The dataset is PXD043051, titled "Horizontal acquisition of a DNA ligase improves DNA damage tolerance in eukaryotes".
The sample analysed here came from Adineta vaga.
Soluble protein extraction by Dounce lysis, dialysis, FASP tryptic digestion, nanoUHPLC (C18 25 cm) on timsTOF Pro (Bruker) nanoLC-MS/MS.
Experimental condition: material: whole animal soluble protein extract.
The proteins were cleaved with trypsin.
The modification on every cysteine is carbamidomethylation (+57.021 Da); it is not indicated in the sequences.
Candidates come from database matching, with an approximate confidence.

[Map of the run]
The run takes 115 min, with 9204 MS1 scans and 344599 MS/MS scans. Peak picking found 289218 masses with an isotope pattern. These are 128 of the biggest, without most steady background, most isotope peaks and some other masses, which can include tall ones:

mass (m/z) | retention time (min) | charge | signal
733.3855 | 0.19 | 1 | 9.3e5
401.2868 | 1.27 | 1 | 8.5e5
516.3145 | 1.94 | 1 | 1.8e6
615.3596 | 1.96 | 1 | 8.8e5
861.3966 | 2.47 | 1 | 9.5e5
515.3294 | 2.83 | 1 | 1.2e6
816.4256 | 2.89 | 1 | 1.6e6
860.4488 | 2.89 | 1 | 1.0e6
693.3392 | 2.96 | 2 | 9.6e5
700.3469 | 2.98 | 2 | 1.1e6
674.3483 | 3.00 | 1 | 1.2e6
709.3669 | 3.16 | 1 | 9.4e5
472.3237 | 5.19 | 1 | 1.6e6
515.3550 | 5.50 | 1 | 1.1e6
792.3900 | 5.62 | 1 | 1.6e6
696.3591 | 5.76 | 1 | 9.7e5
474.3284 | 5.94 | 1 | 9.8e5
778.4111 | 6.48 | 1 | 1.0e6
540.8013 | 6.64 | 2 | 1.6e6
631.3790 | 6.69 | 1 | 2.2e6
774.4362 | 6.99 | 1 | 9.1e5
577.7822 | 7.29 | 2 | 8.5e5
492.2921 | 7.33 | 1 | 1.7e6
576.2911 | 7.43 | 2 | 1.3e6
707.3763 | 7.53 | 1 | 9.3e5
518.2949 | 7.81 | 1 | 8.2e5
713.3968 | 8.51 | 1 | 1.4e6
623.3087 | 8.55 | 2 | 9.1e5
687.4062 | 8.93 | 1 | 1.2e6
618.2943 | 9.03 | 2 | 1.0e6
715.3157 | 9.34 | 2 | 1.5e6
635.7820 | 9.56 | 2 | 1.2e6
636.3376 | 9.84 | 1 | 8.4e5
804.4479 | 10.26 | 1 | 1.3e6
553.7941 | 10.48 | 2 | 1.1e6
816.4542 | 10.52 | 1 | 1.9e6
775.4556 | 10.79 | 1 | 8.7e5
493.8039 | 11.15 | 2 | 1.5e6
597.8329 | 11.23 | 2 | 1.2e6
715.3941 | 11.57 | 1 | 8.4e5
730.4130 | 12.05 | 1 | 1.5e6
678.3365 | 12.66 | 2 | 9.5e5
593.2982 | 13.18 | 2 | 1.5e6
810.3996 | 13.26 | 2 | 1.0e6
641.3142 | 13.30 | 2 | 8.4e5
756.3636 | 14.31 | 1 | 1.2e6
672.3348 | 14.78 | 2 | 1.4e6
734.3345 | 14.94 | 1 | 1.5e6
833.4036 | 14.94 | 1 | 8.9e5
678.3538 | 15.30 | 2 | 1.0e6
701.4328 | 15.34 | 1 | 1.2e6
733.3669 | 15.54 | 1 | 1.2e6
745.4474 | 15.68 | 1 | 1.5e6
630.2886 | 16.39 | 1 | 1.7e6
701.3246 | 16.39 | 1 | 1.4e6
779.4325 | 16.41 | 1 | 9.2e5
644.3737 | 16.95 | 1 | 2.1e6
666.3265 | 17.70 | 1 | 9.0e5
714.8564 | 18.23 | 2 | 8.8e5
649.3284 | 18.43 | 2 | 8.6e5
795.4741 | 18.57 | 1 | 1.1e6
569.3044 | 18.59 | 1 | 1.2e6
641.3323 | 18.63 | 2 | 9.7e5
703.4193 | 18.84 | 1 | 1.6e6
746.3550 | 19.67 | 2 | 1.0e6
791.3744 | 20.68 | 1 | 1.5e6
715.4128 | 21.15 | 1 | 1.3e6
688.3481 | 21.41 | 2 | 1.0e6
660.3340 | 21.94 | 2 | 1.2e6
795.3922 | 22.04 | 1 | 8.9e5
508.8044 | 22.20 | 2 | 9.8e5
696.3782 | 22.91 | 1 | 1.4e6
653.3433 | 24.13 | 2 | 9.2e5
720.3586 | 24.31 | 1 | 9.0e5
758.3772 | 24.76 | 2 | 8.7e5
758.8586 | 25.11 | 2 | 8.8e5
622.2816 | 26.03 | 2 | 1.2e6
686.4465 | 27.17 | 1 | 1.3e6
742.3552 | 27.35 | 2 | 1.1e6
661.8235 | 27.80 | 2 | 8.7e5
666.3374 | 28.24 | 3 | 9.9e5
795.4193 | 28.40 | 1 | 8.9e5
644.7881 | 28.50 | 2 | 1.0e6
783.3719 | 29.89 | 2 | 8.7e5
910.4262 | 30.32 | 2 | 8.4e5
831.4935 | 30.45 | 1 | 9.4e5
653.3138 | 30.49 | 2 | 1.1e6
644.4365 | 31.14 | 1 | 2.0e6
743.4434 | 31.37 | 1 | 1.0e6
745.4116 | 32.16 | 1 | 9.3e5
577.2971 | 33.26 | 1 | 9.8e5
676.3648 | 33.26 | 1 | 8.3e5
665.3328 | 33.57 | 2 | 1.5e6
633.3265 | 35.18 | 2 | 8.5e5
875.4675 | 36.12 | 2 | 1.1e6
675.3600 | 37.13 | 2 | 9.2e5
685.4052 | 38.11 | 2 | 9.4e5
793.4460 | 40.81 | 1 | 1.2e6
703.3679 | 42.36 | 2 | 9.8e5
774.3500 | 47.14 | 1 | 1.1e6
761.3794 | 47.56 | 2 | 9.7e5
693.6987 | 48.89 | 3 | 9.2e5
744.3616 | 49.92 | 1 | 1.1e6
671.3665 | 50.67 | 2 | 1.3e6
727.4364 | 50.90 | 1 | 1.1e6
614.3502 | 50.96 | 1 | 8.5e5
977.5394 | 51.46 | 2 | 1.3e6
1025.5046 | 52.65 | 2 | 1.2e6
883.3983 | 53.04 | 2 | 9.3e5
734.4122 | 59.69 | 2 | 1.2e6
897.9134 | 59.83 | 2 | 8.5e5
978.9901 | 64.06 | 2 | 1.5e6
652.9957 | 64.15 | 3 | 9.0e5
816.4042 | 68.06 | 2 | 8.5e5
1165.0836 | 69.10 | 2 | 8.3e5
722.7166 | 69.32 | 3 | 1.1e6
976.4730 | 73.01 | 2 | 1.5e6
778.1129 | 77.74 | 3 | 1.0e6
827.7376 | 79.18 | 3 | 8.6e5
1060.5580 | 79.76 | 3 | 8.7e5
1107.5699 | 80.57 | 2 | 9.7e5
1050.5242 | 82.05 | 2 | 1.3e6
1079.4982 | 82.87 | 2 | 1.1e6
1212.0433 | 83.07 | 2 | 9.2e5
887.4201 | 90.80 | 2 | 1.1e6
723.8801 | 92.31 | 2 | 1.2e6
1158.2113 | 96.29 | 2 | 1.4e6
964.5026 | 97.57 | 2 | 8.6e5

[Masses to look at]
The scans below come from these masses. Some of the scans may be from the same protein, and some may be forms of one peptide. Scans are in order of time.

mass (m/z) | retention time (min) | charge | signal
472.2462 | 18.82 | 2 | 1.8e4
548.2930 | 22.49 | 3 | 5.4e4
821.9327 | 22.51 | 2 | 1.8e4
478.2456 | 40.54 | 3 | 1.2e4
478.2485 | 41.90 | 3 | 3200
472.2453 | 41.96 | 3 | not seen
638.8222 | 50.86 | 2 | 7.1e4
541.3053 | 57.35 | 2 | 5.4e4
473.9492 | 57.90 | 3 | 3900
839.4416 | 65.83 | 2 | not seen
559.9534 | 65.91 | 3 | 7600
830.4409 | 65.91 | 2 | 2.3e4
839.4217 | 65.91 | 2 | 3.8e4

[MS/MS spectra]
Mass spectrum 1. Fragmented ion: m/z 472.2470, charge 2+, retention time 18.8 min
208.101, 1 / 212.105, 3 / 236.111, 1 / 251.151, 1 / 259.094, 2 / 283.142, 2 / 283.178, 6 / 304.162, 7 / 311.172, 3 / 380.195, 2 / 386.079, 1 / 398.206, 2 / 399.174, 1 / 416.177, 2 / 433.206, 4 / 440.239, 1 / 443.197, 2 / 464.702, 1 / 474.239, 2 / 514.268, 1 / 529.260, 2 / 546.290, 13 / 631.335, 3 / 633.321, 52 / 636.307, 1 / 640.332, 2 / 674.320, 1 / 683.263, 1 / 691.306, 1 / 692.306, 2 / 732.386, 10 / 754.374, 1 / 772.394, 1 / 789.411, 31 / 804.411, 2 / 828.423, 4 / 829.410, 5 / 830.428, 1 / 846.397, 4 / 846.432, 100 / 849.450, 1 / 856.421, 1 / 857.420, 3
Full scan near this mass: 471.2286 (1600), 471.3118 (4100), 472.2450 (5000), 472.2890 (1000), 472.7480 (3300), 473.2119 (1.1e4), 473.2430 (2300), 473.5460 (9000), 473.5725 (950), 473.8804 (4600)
Ion assignments: y2 = 304.16, y3 = 433.21, y4 = 546.29, y5 = 633.32, y6 = 732.39, y7 = 789.41, y8 = 846.43, b3 = 212.11, b4 = 311.17, b5 = 398.21, b7 = 640.33, y3-NH3 = 416.18, y4-NH3 = 529.26, y8-H2O = 828.42, y8-NH3 = 829.41, b5-H2O = 380.20, a4 = 283.18, int EE = 259.09
Best hit: PGGVSLEER (0.99)

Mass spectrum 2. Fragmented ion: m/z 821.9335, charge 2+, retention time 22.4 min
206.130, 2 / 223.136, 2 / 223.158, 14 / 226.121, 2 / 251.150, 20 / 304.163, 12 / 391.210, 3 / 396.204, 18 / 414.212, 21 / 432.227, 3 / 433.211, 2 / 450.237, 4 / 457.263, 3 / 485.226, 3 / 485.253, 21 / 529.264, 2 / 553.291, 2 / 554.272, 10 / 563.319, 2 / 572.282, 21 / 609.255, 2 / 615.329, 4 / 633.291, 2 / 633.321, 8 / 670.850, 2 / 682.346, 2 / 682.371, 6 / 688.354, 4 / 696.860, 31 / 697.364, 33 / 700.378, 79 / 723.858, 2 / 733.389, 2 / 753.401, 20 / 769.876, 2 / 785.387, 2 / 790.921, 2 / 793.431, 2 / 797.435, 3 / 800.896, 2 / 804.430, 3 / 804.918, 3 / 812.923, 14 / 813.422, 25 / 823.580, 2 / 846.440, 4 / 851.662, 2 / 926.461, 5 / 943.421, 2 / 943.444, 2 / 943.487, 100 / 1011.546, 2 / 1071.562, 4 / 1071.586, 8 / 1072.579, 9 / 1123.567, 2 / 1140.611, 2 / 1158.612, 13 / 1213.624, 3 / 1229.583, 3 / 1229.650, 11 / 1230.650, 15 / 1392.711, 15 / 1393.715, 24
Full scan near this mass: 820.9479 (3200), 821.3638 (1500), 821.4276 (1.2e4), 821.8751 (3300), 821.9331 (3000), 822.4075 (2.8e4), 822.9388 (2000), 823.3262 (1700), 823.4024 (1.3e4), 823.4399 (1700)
Relative to scan 1, the neutral mass is about 699.37 Da heavier. Recurring here: scan 1's y2, y3, y5 and y8.
Ion assignments: y2 = 304.16, y3 = 433.21, y5 = 633.32, y8 = 846.44, y9 = 943.49, y10 = 1071.59, y11 = 1158.61, y12 = 1229.65, y12++ = 615.33, y13 = 1392.71, y13++ = 696.86, y14++ = 753.40, b2 = 251.15, b3 = 414.21, b4 = 485.25, b5 = 572.28, b6 = 700.38, b7 = 797.44, y4-NH3 = 529.26, y9-NH3 = 926.46, y11-H2O = 1140.61, y13-NH3++ = 688.35, b3-H2O = 396.20, b5-H2O = 554.27, b6-H2O = 682.37, a2 = 223.16, precursor-H2O++ = 812.92, precursor-NH3++ = 813.42, int YASK = 450.24, y13++ 13C = 697.36, y12 13C = 1230.65, y13 13C = 1393.72
Best hit: HIYASKPGGVSLEER (0.99)

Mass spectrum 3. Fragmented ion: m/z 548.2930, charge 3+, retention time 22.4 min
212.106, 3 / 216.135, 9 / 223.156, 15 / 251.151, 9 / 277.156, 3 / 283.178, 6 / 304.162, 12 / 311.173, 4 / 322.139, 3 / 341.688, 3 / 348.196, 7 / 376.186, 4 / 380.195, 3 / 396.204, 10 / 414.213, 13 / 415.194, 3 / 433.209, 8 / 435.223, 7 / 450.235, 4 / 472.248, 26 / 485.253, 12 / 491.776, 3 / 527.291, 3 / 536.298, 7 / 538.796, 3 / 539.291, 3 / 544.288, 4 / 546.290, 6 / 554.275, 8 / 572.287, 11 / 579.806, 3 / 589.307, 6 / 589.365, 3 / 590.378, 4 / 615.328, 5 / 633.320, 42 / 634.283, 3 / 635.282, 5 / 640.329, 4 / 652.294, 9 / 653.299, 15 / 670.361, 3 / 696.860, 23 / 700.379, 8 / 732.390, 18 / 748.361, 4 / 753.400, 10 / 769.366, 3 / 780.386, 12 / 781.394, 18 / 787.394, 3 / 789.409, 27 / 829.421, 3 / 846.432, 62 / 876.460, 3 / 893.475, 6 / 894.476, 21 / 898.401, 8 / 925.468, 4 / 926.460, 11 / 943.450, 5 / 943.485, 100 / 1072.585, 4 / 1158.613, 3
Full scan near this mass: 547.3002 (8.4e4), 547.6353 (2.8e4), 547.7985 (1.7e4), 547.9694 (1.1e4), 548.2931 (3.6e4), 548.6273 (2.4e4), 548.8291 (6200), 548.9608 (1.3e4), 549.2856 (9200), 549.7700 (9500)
Same neutral mass as scan 2, at another charge and at about the same time. The peaks in common include that scan's y3, y5, y8, y9, y11, y12++, y13++ and y14++.
Ion assignments: y2 = 304.16, y3 = 433.21, y4 = 546.29, y5 = 633.32, y6 = 732.39, y7 = 789.41, y8 = 846.43, y9 = 943.49, y9++ = 472.25, y10++ = 536.30, y11 = 1158.61, y11++ = 579.81, y12++ = 615.33, y13++ = 696.86, y14++ = 753.40, b2 = 251.15, b3 = 414.21, b4 = 485.25, b5 = 572.29, b6 = 700.38, b13++ = 670.36, y3-H2O = 415.19, y9-H2O = 925.47, y9-NH3 = 926.46, y10-H2O++ = 527.29, b3-H2O = 396.20, b5-H2O = 554.28, b6-H2O++ = 341.69, b9-H2O = 893.48, a2 = 223.16, a5 = 544.29, int SK = 216.14, int IY = 277.16, int KPG = 283.18, int PGGV = 311.17, int YAS = 322.14, int IYAS = 435.22, int YASK = 450.24
Best hit: HIYASKPGGVSLEER (0.99)

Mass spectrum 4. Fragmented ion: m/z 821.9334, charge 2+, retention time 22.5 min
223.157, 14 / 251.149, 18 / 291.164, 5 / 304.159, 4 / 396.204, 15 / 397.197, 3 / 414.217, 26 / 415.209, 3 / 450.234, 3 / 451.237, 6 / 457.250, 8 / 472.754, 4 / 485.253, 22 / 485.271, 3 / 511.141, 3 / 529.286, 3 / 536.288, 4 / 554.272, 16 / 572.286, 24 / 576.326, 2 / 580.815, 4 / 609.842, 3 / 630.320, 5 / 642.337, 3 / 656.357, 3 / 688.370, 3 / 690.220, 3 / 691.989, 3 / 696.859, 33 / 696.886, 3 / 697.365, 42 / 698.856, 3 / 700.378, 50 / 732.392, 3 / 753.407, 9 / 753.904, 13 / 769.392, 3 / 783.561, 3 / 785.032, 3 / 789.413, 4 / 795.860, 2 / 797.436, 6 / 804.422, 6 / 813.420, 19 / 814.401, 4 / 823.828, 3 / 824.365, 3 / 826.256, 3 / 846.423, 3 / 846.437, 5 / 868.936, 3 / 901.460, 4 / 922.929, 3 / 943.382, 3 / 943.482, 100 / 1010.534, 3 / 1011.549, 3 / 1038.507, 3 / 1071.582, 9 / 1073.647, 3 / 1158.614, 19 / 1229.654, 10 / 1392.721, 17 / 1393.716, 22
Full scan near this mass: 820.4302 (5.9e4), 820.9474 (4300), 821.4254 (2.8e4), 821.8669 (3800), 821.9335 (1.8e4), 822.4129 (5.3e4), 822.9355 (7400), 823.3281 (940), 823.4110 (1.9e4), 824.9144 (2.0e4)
Same precursor as scan 2 and at about the same time. Recurring here: that scan's y8, y9, y10, y11, y12, y13, y13++ and y14++.
Ion assignments: y2 = 304.16, y6 = 732.39, y7 = 789.41, y8 = 846.44, y9 = 943.48, y10 = 1071.58, y10++ = 536.29, y11 = 1158.61, y12 = 1229.65, y13 = 1392.72, y13++ = 696.86, y14++ = 753.41, b2 = 251.15, b3 = 414.22, b4 = 485.25, b5 = 572.29, b6 = 700.38, b7 = 797.44, b10 = 1010.53, y8-NH3++ = 415.21, b3-H2O = 396.20, b5-H2O = 554.27, a2 = 223.16, precursor-NH3++ = 813.42, int YASK = 450.23, y13++ 13C = 697.37, y14++ 13C = 753.90, y13 13C = 1393.72
Best hit: HIYASKPGGVSLEER (0.99)

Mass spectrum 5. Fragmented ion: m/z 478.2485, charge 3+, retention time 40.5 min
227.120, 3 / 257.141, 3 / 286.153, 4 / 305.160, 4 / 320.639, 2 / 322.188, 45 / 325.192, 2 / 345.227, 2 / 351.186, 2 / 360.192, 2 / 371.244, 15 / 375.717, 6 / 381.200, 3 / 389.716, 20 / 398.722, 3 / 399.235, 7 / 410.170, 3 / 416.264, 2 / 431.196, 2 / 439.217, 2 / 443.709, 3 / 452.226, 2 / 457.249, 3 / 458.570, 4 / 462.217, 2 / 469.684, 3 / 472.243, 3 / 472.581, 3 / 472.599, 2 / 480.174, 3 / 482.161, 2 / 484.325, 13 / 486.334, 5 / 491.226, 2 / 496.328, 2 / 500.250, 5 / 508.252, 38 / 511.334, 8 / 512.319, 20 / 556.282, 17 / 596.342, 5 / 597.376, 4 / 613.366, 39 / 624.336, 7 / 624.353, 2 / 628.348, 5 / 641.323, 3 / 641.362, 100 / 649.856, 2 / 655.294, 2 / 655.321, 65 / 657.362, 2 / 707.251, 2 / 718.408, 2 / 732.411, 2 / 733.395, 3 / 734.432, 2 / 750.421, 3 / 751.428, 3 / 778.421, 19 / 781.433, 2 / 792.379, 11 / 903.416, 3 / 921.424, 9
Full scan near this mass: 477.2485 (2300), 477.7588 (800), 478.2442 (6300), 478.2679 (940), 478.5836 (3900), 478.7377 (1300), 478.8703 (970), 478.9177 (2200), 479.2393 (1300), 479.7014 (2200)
Ion assignments: y2 = 322.19, y4 = 508.25, y5 = 655.32, y6 = 792.38, y7 = 921.42, b2 = 286.15, b3 = 399.24, b4 = 512.32, b5 = 641.36, b6 = 778.42, b6++ = 389.72, b9++ = 556.28, y2-NH3 = 305.16, y4-NH3 = 491.23, y7-H2O = 903.42, b5-NH3 = 624.34, b6-NH3++ = 381.20, a3 = 371.24, a4 = 484.33, a5 = 613.37, a6 = 750.42, precursor-H2O+++ = 472.24, precursor-H2O+++ 13C = 472.58
Best hit: REIIEHFADFR (0.99)

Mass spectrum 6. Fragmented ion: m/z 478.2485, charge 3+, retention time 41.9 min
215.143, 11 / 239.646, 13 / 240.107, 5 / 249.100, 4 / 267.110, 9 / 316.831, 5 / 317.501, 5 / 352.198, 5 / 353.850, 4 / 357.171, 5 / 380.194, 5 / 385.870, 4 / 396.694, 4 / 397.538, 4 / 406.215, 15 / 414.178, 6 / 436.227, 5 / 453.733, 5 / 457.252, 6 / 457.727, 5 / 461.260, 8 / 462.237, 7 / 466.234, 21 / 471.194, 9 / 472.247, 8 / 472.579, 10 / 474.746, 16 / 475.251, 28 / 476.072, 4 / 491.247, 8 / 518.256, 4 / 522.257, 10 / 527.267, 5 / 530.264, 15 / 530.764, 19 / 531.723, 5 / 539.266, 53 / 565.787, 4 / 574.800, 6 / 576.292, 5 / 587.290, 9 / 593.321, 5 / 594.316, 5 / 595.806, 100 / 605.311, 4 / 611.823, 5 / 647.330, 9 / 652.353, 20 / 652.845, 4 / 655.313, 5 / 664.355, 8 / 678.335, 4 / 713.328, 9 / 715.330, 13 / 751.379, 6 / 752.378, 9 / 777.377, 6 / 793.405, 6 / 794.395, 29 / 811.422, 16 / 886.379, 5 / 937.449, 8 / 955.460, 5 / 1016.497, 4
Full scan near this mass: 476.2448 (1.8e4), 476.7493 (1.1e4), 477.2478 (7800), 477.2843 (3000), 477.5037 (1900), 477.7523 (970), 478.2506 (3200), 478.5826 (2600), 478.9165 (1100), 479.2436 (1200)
Ion assignments: y3++ = 239.65, y4 = 593.32, y5 = 664.36, y6 = 811.42, y6++ = 406.22, y7++ = 474.75, y8++ = 539.27, y9++ = 595.81, y10++ = 652.35, b8 = 955.46, y3-NH3 = 461.26, y4-NH3 = 576.29, y5-NH3 = 647.33, y6-H2O = 793.41, y6-NH3 = 794.40, y7-NH3++ = 466.23, y8-H2O++ = 530.26, y9-NH3++ = 587.29, b6-H2O = 751.38, b8-H2O = 937.45, a2 = 215.14, precursor-H2O+++ = 472.25, precursor-NH3+++ = 472.58, int EH-H2O = 249.10, int EH = 267.11, int IEH = 380.19, int EHF = 414.18, int IEHF = 527.27, y8-H2O++ 13C = 530.76
Best hit: EIIEHFADFRR (0.99)

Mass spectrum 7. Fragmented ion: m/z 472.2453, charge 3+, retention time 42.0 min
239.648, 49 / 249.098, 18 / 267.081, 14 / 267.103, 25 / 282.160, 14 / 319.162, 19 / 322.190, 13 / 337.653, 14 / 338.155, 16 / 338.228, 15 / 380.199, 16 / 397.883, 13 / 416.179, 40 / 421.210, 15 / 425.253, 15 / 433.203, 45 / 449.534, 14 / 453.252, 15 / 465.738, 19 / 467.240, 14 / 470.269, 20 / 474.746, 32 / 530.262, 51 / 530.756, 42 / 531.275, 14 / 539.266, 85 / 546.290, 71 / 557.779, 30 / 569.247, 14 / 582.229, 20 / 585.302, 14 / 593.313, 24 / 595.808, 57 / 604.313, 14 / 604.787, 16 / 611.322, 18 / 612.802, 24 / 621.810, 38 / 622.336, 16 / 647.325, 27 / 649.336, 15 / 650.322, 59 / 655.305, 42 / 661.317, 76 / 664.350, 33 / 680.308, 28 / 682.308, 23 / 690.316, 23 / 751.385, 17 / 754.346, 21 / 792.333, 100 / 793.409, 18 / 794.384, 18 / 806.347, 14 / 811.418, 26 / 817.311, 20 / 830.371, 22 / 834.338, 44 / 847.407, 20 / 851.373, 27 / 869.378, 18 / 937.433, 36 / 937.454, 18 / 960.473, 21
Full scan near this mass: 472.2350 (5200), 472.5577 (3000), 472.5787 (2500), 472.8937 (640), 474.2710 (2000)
Relative to scan 6, this peptide measures about 18.01 Da lighter. Shared peaks include scan 6's y3++, y4, y5, y6, y7++, y8++ and y9++. Shifted by that mass: that scan's b8 to 937.43.
Ion assignments: y3++ = 239.65, y4 = 593.31, y5 = 664.35, y6 = 811.42, y7++ = 474.75, y8++ = 539.27, y9++ = 595.81, b5 = 604.31, b6 = 751.39, b8 = 937.43, y5-NH3 = 647.33, y6-H2O = 793.41, y6-NH3 = 794.38, y7-H2O++ = 465.74, y8-H2O++ = 530.26, y8-NH3++ = 530.76
Best hit: (pyro)-EIIEHFADFRR (0.70)

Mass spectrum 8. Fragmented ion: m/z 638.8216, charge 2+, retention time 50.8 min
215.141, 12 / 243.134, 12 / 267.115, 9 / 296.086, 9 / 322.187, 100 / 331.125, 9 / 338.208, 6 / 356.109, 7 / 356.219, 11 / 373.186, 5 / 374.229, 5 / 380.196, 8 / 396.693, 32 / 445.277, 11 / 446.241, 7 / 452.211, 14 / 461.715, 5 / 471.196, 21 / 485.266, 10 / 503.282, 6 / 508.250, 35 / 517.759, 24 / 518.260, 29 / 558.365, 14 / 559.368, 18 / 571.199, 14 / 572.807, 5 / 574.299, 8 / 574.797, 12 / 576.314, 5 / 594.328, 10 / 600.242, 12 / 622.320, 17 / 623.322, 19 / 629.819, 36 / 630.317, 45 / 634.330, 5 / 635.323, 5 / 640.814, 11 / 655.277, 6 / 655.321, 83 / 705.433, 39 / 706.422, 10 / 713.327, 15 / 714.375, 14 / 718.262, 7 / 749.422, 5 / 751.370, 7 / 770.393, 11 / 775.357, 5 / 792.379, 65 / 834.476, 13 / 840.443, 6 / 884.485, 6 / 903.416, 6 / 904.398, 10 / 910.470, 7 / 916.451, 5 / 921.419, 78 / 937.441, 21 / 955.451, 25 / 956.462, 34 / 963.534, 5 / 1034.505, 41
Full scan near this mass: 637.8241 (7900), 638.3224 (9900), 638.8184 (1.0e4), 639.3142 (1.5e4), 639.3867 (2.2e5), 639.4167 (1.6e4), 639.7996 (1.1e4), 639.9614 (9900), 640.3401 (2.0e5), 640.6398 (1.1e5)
Against scan 5, the neutral mass is about 156.10 Da lighter. Recurring here: that scan's y2, y4, y5, y6 and y7. Shifted by that mass: that scan's b3 to 243.13 (b2 here), b4 to 356.22 (b3 here), b5 to 485.27 (b4 here), b6 to 622.32 (b5 here).
Ion assignments: y2 = 322.19, y4 = 508.25, y5 = 655.32, y6 = 792.38, y6++ = 396.69, y7 = 921.42, y8 = 1034.51, y8++ = 517.76, y9++ = 574.30, b2 = 243.13, b3 = 356.22, b4 = 485.27, b5 = 622.32, b8 = 955.45, y6-NH3 = 775.36, y7-H2O = 903.42, y7-NH3 = 904.40, y7-H2O++ = 452.21, b3-H2O = 338.21, b8-H2O = 937.44, a2 = 215.14, a5 = 594.33, precursor-H2O++ = 629.82, int IEH = 380.20, int HFAD = 471.20, y8++ 13C = 518.26, precursor-H2O++ 13C = 630.32
Best hit: EIIEHFADFR (0.99)

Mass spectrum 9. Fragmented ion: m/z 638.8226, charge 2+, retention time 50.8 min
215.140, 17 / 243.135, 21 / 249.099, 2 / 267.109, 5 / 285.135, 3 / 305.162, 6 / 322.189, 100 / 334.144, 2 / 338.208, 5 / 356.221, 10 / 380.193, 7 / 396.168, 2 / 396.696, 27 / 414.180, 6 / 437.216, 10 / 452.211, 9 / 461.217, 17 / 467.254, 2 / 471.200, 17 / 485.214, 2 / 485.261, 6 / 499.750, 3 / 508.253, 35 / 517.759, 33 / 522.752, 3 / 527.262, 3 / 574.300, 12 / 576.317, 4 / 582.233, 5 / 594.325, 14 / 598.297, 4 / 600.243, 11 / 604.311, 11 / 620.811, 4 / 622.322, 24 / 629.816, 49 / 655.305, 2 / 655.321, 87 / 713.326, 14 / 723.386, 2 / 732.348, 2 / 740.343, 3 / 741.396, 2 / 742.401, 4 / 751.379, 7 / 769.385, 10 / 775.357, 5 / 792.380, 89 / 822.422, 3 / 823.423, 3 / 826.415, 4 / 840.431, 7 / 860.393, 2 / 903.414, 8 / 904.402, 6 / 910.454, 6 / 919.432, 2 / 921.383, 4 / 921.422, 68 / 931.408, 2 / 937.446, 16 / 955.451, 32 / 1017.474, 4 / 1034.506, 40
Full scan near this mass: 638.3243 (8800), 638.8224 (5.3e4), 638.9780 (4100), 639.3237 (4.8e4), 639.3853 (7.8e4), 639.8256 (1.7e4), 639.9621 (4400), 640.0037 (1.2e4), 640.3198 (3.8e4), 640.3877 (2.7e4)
Same precursor as scan 8 and at about the same time. Shared peaks include that scan's y4, y5, y6, y6++, y7, y8, y8++ and y9++.
Ion assignments: y2 = 322.19, y3 = 437.22, y4 = 508.25, y5 = 655.32, y6 = 792.38, y6++ = 396.70, y7 = 921.42, y7++ = 461.22, y8 = 1034.51, y8++ = 517.76, y9++ = 574.30, b2 = 243.14, b3 = 356.22, b4 = 485.26, b5 = 622.32, b6 = 769.39, b7 = 840.43, b8 = 955.45, y2-NH3 = 305.16, y6-NH3 = 775.36, y7-H2O = 903.41, y7-NH3 = 904.40, y7-H2O++ = 452.21, y8-NH3 = 1017.47, b3-H2O = 338.21, b4-H2O = 467.25, b5-H2O = 604.31, b6-H2O = 751.38, b7-H2O = 822.42, b8-H2O = 937.45, a2 = 215.14, a5 = 594.33, a6 = 741.40, precursor-H2O++ = 629.82, int EH-H2O = 249.10, int EH = 267.11, int HF = 285.14, int FAD = 334.14, int IEH = 380.19, int EHF-H2O = 396.17, int EHF = 414.18, int HFAD = 471.20, int EHFA = 485.21, int IEHF = 527.26
Best hit: EIIEHFADFR (0.99)

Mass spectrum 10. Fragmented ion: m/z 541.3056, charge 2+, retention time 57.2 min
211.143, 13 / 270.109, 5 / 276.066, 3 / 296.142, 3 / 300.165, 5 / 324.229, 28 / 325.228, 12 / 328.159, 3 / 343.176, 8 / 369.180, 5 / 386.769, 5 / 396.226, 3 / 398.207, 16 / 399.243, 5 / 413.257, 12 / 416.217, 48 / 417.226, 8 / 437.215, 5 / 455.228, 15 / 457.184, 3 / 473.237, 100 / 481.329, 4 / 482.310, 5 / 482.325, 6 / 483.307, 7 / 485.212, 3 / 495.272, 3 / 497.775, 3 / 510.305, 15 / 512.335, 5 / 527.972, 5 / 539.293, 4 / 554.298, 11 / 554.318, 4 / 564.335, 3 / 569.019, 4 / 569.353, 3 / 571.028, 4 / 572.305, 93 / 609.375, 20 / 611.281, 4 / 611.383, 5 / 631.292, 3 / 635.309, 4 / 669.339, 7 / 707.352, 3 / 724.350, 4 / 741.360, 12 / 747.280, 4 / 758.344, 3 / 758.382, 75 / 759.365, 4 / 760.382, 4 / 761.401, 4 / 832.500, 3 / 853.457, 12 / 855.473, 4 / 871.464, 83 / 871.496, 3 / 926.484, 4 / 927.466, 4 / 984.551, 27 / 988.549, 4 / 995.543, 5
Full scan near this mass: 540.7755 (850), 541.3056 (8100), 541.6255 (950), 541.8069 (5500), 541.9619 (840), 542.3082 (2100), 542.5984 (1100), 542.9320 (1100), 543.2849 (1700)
Ion assignments: y4 = 416.22, y5 = 473.24, y6 = 572.31, y7 = 758.38, y8 = 871.46, y9 = 984.55, b2 = 211.14, b3 = 324.23, b4 = 510.31, b5 = 609.38, y4-H2O = 398.21, y5-H2O = 455.23, y6-H2O = 554.30, y7-NH3 = 741.36, y8-H2O = 853.46, a4 = 482.31, int GPD = 270.11, int WVG = 343.18, int VGPD = 369.18, int LLW = 413.26
Best hit: PLLWVGPDGK (0.99)

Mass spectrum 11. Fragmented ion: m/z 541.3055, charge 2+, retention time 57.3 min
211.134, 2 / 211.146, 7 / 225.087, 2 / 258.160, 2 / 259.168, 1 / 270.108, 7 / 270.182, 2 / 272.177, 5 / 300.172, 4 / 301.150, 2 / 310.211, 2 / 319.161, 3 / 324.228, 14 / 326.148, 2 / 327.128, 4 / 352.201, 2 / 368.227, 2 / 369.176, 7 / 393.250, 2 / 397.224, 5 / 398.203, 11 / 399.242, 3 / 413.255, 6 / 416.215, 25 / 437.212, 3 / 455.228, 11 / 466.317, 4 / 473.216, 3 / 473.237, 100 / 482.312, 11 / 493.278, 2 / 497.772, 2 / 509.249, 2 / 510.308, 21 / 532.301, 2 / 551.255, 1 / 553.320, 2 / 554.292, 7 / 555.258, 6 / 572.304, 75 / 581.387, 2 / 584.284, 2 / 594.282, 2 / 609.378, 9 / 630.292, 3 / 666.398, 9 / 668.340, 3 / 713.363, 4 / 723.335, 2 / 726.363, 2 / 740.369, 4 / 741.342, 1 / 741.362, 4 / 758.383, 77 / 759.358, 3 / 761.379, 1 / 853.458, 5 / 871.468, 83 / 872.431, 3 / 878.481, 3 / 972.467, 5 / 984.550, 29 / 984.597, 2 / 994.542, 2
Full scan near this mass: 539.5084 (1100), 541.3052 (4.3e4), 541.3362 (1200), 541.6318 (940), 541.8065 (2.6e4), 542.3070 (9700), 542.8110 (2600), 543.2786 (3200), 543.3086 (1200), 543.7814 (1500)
The same precursor as scan 10 and at about the same time. The peaks in common include scan 10's b4, b5, y4, y5, y6, y7, y8 and y9.
Ion assignments: y3 = 319.16, y4 = 416.22, y5 = 473.24, y6 = 572.30, y7 = 758.38, y8 = 871.47, y9 = 984.55, b2 = 211.15, b3 = 324.23, b4 = 510.31, b5 = 609.38, b6 = 666.40, b8 = 878.48, y3-H2O = 301.15, y4-H2O = 398.20, y5-H2O = 455.23, y6-H2O = 554.29, y7-H2O = 740.37, y7-NH3 = 741.36, y8-H2O = 853.46, a4 = 482.31, precursor-H2O++ = 532.30, int GPD = 270.11, int LW-CO = 272.18, int LW = 300.17, int GPDG = 327.13, int VGPD = 369.18, int LWV = 399.24, int LLW = 413.26
Best hit: PLLWVGPDGK (0.99)

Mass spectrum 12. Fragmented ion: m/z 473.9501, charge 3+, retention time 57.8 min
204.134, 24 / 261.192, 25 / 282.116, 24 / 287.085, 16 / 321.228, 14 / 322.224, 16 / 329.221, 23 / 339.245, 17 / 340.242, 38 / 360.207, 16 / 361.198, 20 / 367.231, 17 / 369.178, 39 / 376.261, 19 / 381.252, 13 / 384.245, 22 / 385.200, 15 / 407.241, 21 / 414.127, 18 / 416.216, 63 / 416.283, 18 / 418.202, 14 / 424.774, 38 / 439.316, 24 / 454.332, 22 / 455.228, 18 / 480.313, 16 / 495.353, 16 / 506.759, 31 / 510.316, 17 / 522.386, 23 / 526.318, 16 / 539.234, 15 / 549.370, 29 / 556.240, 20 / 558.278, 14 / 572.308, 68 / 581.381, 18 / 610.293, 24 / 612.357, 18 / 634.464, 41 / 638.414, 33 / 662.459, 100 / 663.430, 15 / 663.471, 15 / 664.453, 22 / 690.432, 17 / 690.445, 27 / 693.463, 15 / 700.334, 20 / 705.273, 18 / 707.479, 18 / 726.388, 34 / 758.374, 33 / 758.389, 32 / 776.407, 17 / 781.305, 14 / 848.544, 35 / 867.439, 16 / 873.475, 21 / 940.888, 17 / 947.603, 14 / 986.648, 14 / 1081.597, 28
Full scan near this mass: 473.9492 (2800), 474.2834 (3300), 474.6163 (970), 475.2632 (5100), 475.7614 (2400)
Relative to scan 10, this peptide measures about 338.23 Da heavier. Recurring here: scan 10's y4, y6 and y7. Shifted by that mass: that scan's b2 to 549.37 (b5 here), b3 to 662.46 (b6 here), b4 to 848.54 (b7 here), b5 to 947.60 (b8 here).
Ion assignments: y2 = 204.13, y4 = 416.22, y6 = 572.31, y7 = 758.39, y10 = 1081.60, b3 = 339.25, b5 = 549.37, b6 = 662.46, b7 = 848.54, b7++ = 424.77, b8 = 947.60, y5-H2O = 455.23, b3-H2O = 321.23, a6 = 634.46, int VGPD = 369.18
Best hit: LPKPLLWVGPDGK (0.99)

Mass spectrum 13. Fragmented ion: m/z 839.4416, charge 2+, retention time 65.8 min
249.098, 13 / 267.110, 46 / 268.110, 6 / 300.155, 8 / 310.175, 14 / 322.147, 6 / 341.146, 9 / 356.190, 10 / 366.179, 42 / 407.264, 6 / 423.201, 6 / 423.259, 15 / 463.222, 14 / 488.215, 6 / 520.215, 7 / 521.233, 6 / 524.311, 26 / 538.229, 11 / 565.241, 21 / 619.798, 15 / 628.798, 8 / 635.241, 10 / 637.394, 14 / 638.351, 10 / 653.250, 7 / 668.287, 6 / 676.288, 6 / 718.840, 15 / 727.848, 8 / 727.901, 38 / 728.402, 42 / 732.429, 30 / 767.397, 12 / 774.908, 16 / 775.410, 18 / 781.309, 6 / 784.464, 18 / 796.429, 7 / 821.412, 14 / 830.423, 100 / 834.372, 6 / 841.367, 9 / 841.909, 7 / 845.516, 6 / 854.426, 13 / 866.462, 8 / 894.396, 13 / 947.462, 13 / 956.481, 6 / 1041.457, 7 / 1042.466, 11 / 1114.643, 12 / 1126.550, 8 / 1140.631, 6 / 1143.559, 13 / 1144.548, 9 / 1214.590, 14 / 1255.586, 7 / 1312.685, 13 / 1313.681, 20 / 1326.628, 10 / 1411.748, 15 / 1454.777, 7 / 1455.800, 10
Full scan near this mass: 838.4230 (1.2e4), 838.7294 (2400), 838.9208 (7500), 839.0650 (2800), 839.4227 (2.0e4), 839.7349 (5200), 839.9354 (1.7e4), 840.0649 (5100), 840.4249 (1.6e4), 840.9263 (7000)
Ion assignments: y2 = 310.18, y3 = 423.26, y4 = 524.31, y5 = 637.39, y6 = 784.46, y9 = 1140.63, y11 = 1312.69, y12 = 1411.75, y13++ = 774.91, b2 = 267.11, b3 = 366.18, b4 = 423.20, b5 = 538.23, b6 = 653.25, b7 = 781.31, b8 = 894.40, b9 = 1041.46, b9++ = 521.23, b11 = 1255.59, b2-H2O = 249.10, b5-H2O = 520.22, b6-H2O = 635.24, b11-NH3++ = 619.80, precursor-H2O++ = 830.42, y13++ 13C = 775.41, y11 13C = 1313.68
Best hit: EHVGDDQLFLTLYK (0.90)

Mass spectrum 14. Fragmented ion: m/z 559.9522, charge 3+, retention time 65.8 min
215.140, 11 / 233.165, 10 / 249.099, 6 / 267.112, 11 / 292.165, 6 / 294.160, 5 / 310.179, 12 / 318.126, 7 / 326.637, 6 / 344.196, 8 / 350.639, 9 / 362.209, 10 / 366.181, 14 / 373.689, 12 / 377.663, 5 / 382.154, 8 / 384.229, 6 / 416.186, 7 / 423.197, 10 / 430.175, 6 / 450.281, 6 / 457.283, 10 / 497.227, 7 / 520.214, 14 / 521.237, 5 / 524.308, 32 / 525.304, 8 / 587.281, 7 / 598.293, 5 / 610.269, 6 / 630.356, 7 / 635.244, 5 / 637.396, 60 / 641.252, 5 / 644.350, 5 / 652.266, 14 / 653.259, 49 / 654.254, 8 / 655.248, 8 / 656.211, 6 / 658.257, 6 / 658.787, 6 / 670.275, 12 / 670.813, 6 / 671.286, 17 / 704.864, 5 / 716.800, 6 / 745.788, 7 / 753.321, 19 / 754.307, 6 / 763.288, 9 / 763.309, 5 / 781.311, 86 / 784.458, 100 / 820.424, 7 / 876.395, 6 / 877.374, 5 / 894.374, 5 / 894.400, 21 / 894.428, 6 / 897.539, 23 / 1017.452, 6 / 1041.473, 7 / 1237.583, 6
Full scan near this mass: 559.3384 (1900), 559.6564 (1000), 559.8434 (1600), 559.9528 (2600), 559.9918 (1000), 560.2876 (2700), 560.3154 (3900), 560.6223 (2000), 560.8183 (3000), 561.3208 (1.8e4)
The same neutral mass as scan 13, in a different charge state and at about the same time. The peaks in common include that scan's b7, b8, b9, b9++, y2, y4, y5 and y6.
Ion assignments: y2 = 310.18, y4 = 524.31, y5 = 637.40, y6 = 784.46, y7 = 897.54, b2 = 267.11, b3 = 366.18, b4 = 423.20, b6 = 653.26, b7 = 781.31, b8 = 894.40, b9 = 1041.47, b9++ = 521.24, y2-H2O = 292.17, y6-NH3++ = 384.23, b2-H2O = 249.10, b5-H2O = 520.21, b6-H2O = 635.24, b6-H2O++ = 318.13, b7-H2O = 763.31, b7-H2O++ = 382.15, b8-H2O = 876.40, b8-NH3 = 877.37, b11-H2O = 1237.58, a7 = 753.32, int LT = 215.14, int HVG = 294.16, int FLT-H2O = 344.20, int FLT = 362.21
Best hit: EHVGDDQLFLTLYK (0.99)

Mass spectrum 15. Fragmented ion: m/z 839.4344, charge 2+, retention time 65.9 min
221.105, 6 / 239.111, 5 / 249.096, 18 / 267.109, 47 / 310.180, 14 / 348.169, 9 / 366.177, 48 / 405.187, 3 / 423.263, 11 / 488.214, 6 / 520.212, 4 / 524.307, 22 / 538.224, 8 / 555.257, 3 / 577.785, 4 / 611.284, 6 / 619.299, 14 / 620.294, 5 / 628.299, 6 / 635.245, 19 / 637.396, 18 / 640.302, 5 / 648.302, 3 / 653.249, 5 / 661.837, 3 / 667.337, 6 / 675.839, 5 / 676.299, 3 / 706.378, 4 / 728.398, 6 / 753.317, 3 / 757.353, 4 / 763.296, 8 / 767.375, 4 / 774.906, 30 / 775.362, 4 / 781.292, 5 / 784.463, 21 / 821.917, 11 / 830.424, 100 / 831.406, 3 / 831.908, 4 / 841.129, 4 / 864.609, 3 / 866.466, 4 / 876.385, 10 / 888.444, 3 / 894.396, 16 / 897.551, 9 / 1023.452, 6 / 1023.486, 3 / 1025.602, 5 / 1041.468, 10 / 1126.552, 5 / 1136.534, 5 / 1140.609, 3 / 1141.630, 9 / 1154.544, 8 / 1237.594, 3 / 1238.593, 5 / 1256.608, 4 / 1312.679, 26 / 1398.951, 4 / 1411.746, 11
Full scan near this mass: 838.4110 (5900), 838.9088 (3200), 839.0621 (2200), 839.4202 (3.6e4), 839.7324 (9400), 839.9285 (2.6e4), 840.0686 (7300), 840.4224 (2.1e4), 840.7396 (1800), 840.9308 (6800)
The same precursor as scan 13 and at about the same time. Recurring here: that scan's y3, y4, y5, y6, y9, y11, y12 and y13++.
Ion assignments: y2 = 310.18, y3 = 423.26, y4 = 524.31, y5 = 637.40, y6 = 784.46, y7 = 897.55, y8 = 1025.60, y9 = 1140.61, y11 = 1312.68, y12 = 1411.75, y12++ = 706.38, y13++ = 774.91, b2 = 267.11, b3 = 366.18, b5 = 538.22, b6 = 653.25, b8 = 894.40, b9 = 1041.47, b10 = 1154.54, b10++ = 577.79, b11++ = 628.30, b2-H2O = 249.10, b3-H2O = 348.17, b4-H2O = 405.19, b5-H2O = 520.21, b6-H2O = 635.25, b7-H2O = 763.30, b8-H2O = 876.39, b9-H2O = 1023.45, b10-H2O = 1136.53, b11-H2O = 1237.59, b11-NH3 = 1238.59, b11-H2O++ = 619.30, b12-H2O++ = 675.84, a2 = 239.11, a10 = 1126.55, precursor-H2O++ = 830.42
Best hit: EHVGDDQLFLTLYK (0.99)

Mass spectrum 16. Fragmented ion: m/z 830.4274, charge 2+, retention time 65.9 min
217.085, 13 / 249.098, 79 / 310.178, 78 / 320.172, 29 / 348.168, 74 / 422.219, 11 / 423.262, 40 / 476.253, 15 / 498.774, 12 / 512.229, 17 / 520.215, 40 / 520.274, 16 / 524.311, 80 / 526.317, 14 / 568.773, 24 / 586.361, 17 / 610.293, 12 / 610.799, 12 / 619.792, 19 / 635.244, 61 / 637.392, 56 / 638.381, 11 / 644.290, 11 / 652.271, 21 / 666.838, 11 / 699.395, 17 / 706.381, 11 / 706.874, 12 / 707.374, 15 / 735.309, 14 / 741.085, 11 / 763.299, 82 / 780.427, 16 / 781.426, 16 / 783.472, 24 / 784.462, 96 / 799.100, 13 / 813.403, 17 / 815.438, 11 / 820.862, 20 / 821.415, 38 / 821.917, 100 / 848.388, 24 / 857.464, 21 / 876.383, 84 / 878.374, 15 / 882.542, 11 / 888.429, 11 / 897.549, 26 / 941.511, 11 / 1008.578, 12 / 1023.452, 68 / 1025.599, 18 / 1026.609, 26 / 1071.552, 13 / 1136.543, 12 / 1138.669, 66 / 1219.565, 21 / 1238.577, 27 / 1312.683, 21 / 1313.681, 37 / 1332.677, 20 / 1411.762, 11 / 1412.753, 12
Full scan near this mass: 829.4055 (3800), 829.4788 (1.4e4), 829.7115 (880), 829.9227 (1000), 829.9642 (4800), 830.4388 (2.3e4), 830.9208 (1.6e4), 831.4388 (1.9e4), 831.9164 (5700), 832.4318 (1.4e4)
Against scan 14, this peptide measures about 17.99 Da lighter. Shared peaks include that scan's y2, y4, y5, y6 and y7. Moved by the same mass, divided by the ion's charge: that scan's b7 to 763.30, b9++ to 512.23.
Ion assignments: y2 = 310.18, y3 = 423.26, y4 = 524.31, y5 = 637.39, y6 = 784.46, y7 = 897.55, y8 = 1025.60, y11 = 1312.68, y12 = 1411.76, y12++ = 706.38, b2 = 249.10, b3 = 348.17, b5 = 520.22, b6 = 635.24, b7 = 763.30, b8 = 876.38, b9 = 1023.45, b9++ = 512.23, b10 = 1136.54, b10++ = 568.77, y8-NH3 = 1008.58, b11-H2O = 1219.57, b11-H2O++ = 610.29, b12-H2O = 1332.68, b12-H2O++ = 666.84, a3 = 320.17, a7 = 735.31, a8 = 848.39, precursor-H2O++ = 821.42, precursor-NH3++ = 821.92, b11-H2O++ 13C = 610.80
Best hit: (pyro)-EHVGDDQLFLTLYK (0.70)

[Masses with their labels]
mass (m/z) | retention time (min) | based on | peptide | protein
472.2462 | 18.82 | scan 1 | PGGVSLEER | Eukaryotic translation initiation factor 3 subunit L (A0A813PKG2)
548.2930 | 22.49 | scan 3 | HIYASKPGGVSLEER | Eukaryotic translation initiation factor 3 subunit L (A0A813PKG2)
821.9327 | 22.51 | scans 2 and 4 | HIYASKPGGVSLEER | Eukaryotic translation initiation factor 3 subunit L (A0A813PKG2)
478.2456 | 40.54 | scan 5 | REIIEHFADFR | Eukaryotic translation initiation factor 3 subunit L (A0A813PKG2)
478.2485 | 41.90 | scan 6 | EIIEHFADFRR | Eukaryotic translation initiation factor 3 subunit L (A0A813PKG2)
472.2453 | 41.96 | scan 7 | (pyro)-EIIEHFADFRR (uncertain) | Eukaryotic translation initiation factor 3 subunit L (A0A813PKG2), if the peptide is right
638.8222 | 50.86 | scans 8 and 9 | EIIEHFADFR | Eukaryotic translation initiation factor 3 subunit L (A0A813PKG2)
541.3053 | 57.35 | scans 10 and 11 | PLLWVGPDGK | a variant or close relative of Eukaryotic translation initiation factor 3 subunit L (A0A813PKG2)
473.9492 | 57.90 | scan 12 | LPKPLLWVGPDGK | a variant or close relative of Eukaryotic translation initiation factor 3 subunit L (A0A813PKG2)
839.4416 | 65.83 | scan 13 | EHVGDDQLFLTLYK | Eukaryotic translation initiation factor 3 subunit L (A0A813PKG2)
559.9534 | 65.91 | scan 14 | EHVGDDQLFLTLYK | Eukaryotic translation initiation factor 3 subunit L (A0A813PKG2)
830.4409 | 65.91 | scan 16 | (pyro)-EHVGDDQLFLTLYK (uncertain) | Eukaryotic translation initiation factor 3 subunit L (A0A813PKG2), if the peptide is right
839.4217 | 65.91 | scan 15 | EHVGDDQLFLTLYK | Eukaryotic translation initiation factor 3 subunit L (A0A813PKG2)

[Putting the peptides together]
- Scans 1, 2, 3, 4, 5, 6, 8, 9, 10, 11, 12, 13, 14 and 15: 8 peptides of Eukaryotic translation initiation factor 3 subunit L (EDS130_LOCUS2582, A0A813PKG2, Adineta ricciae) or of its close relatives. Scans 7 and 16 may belong here too.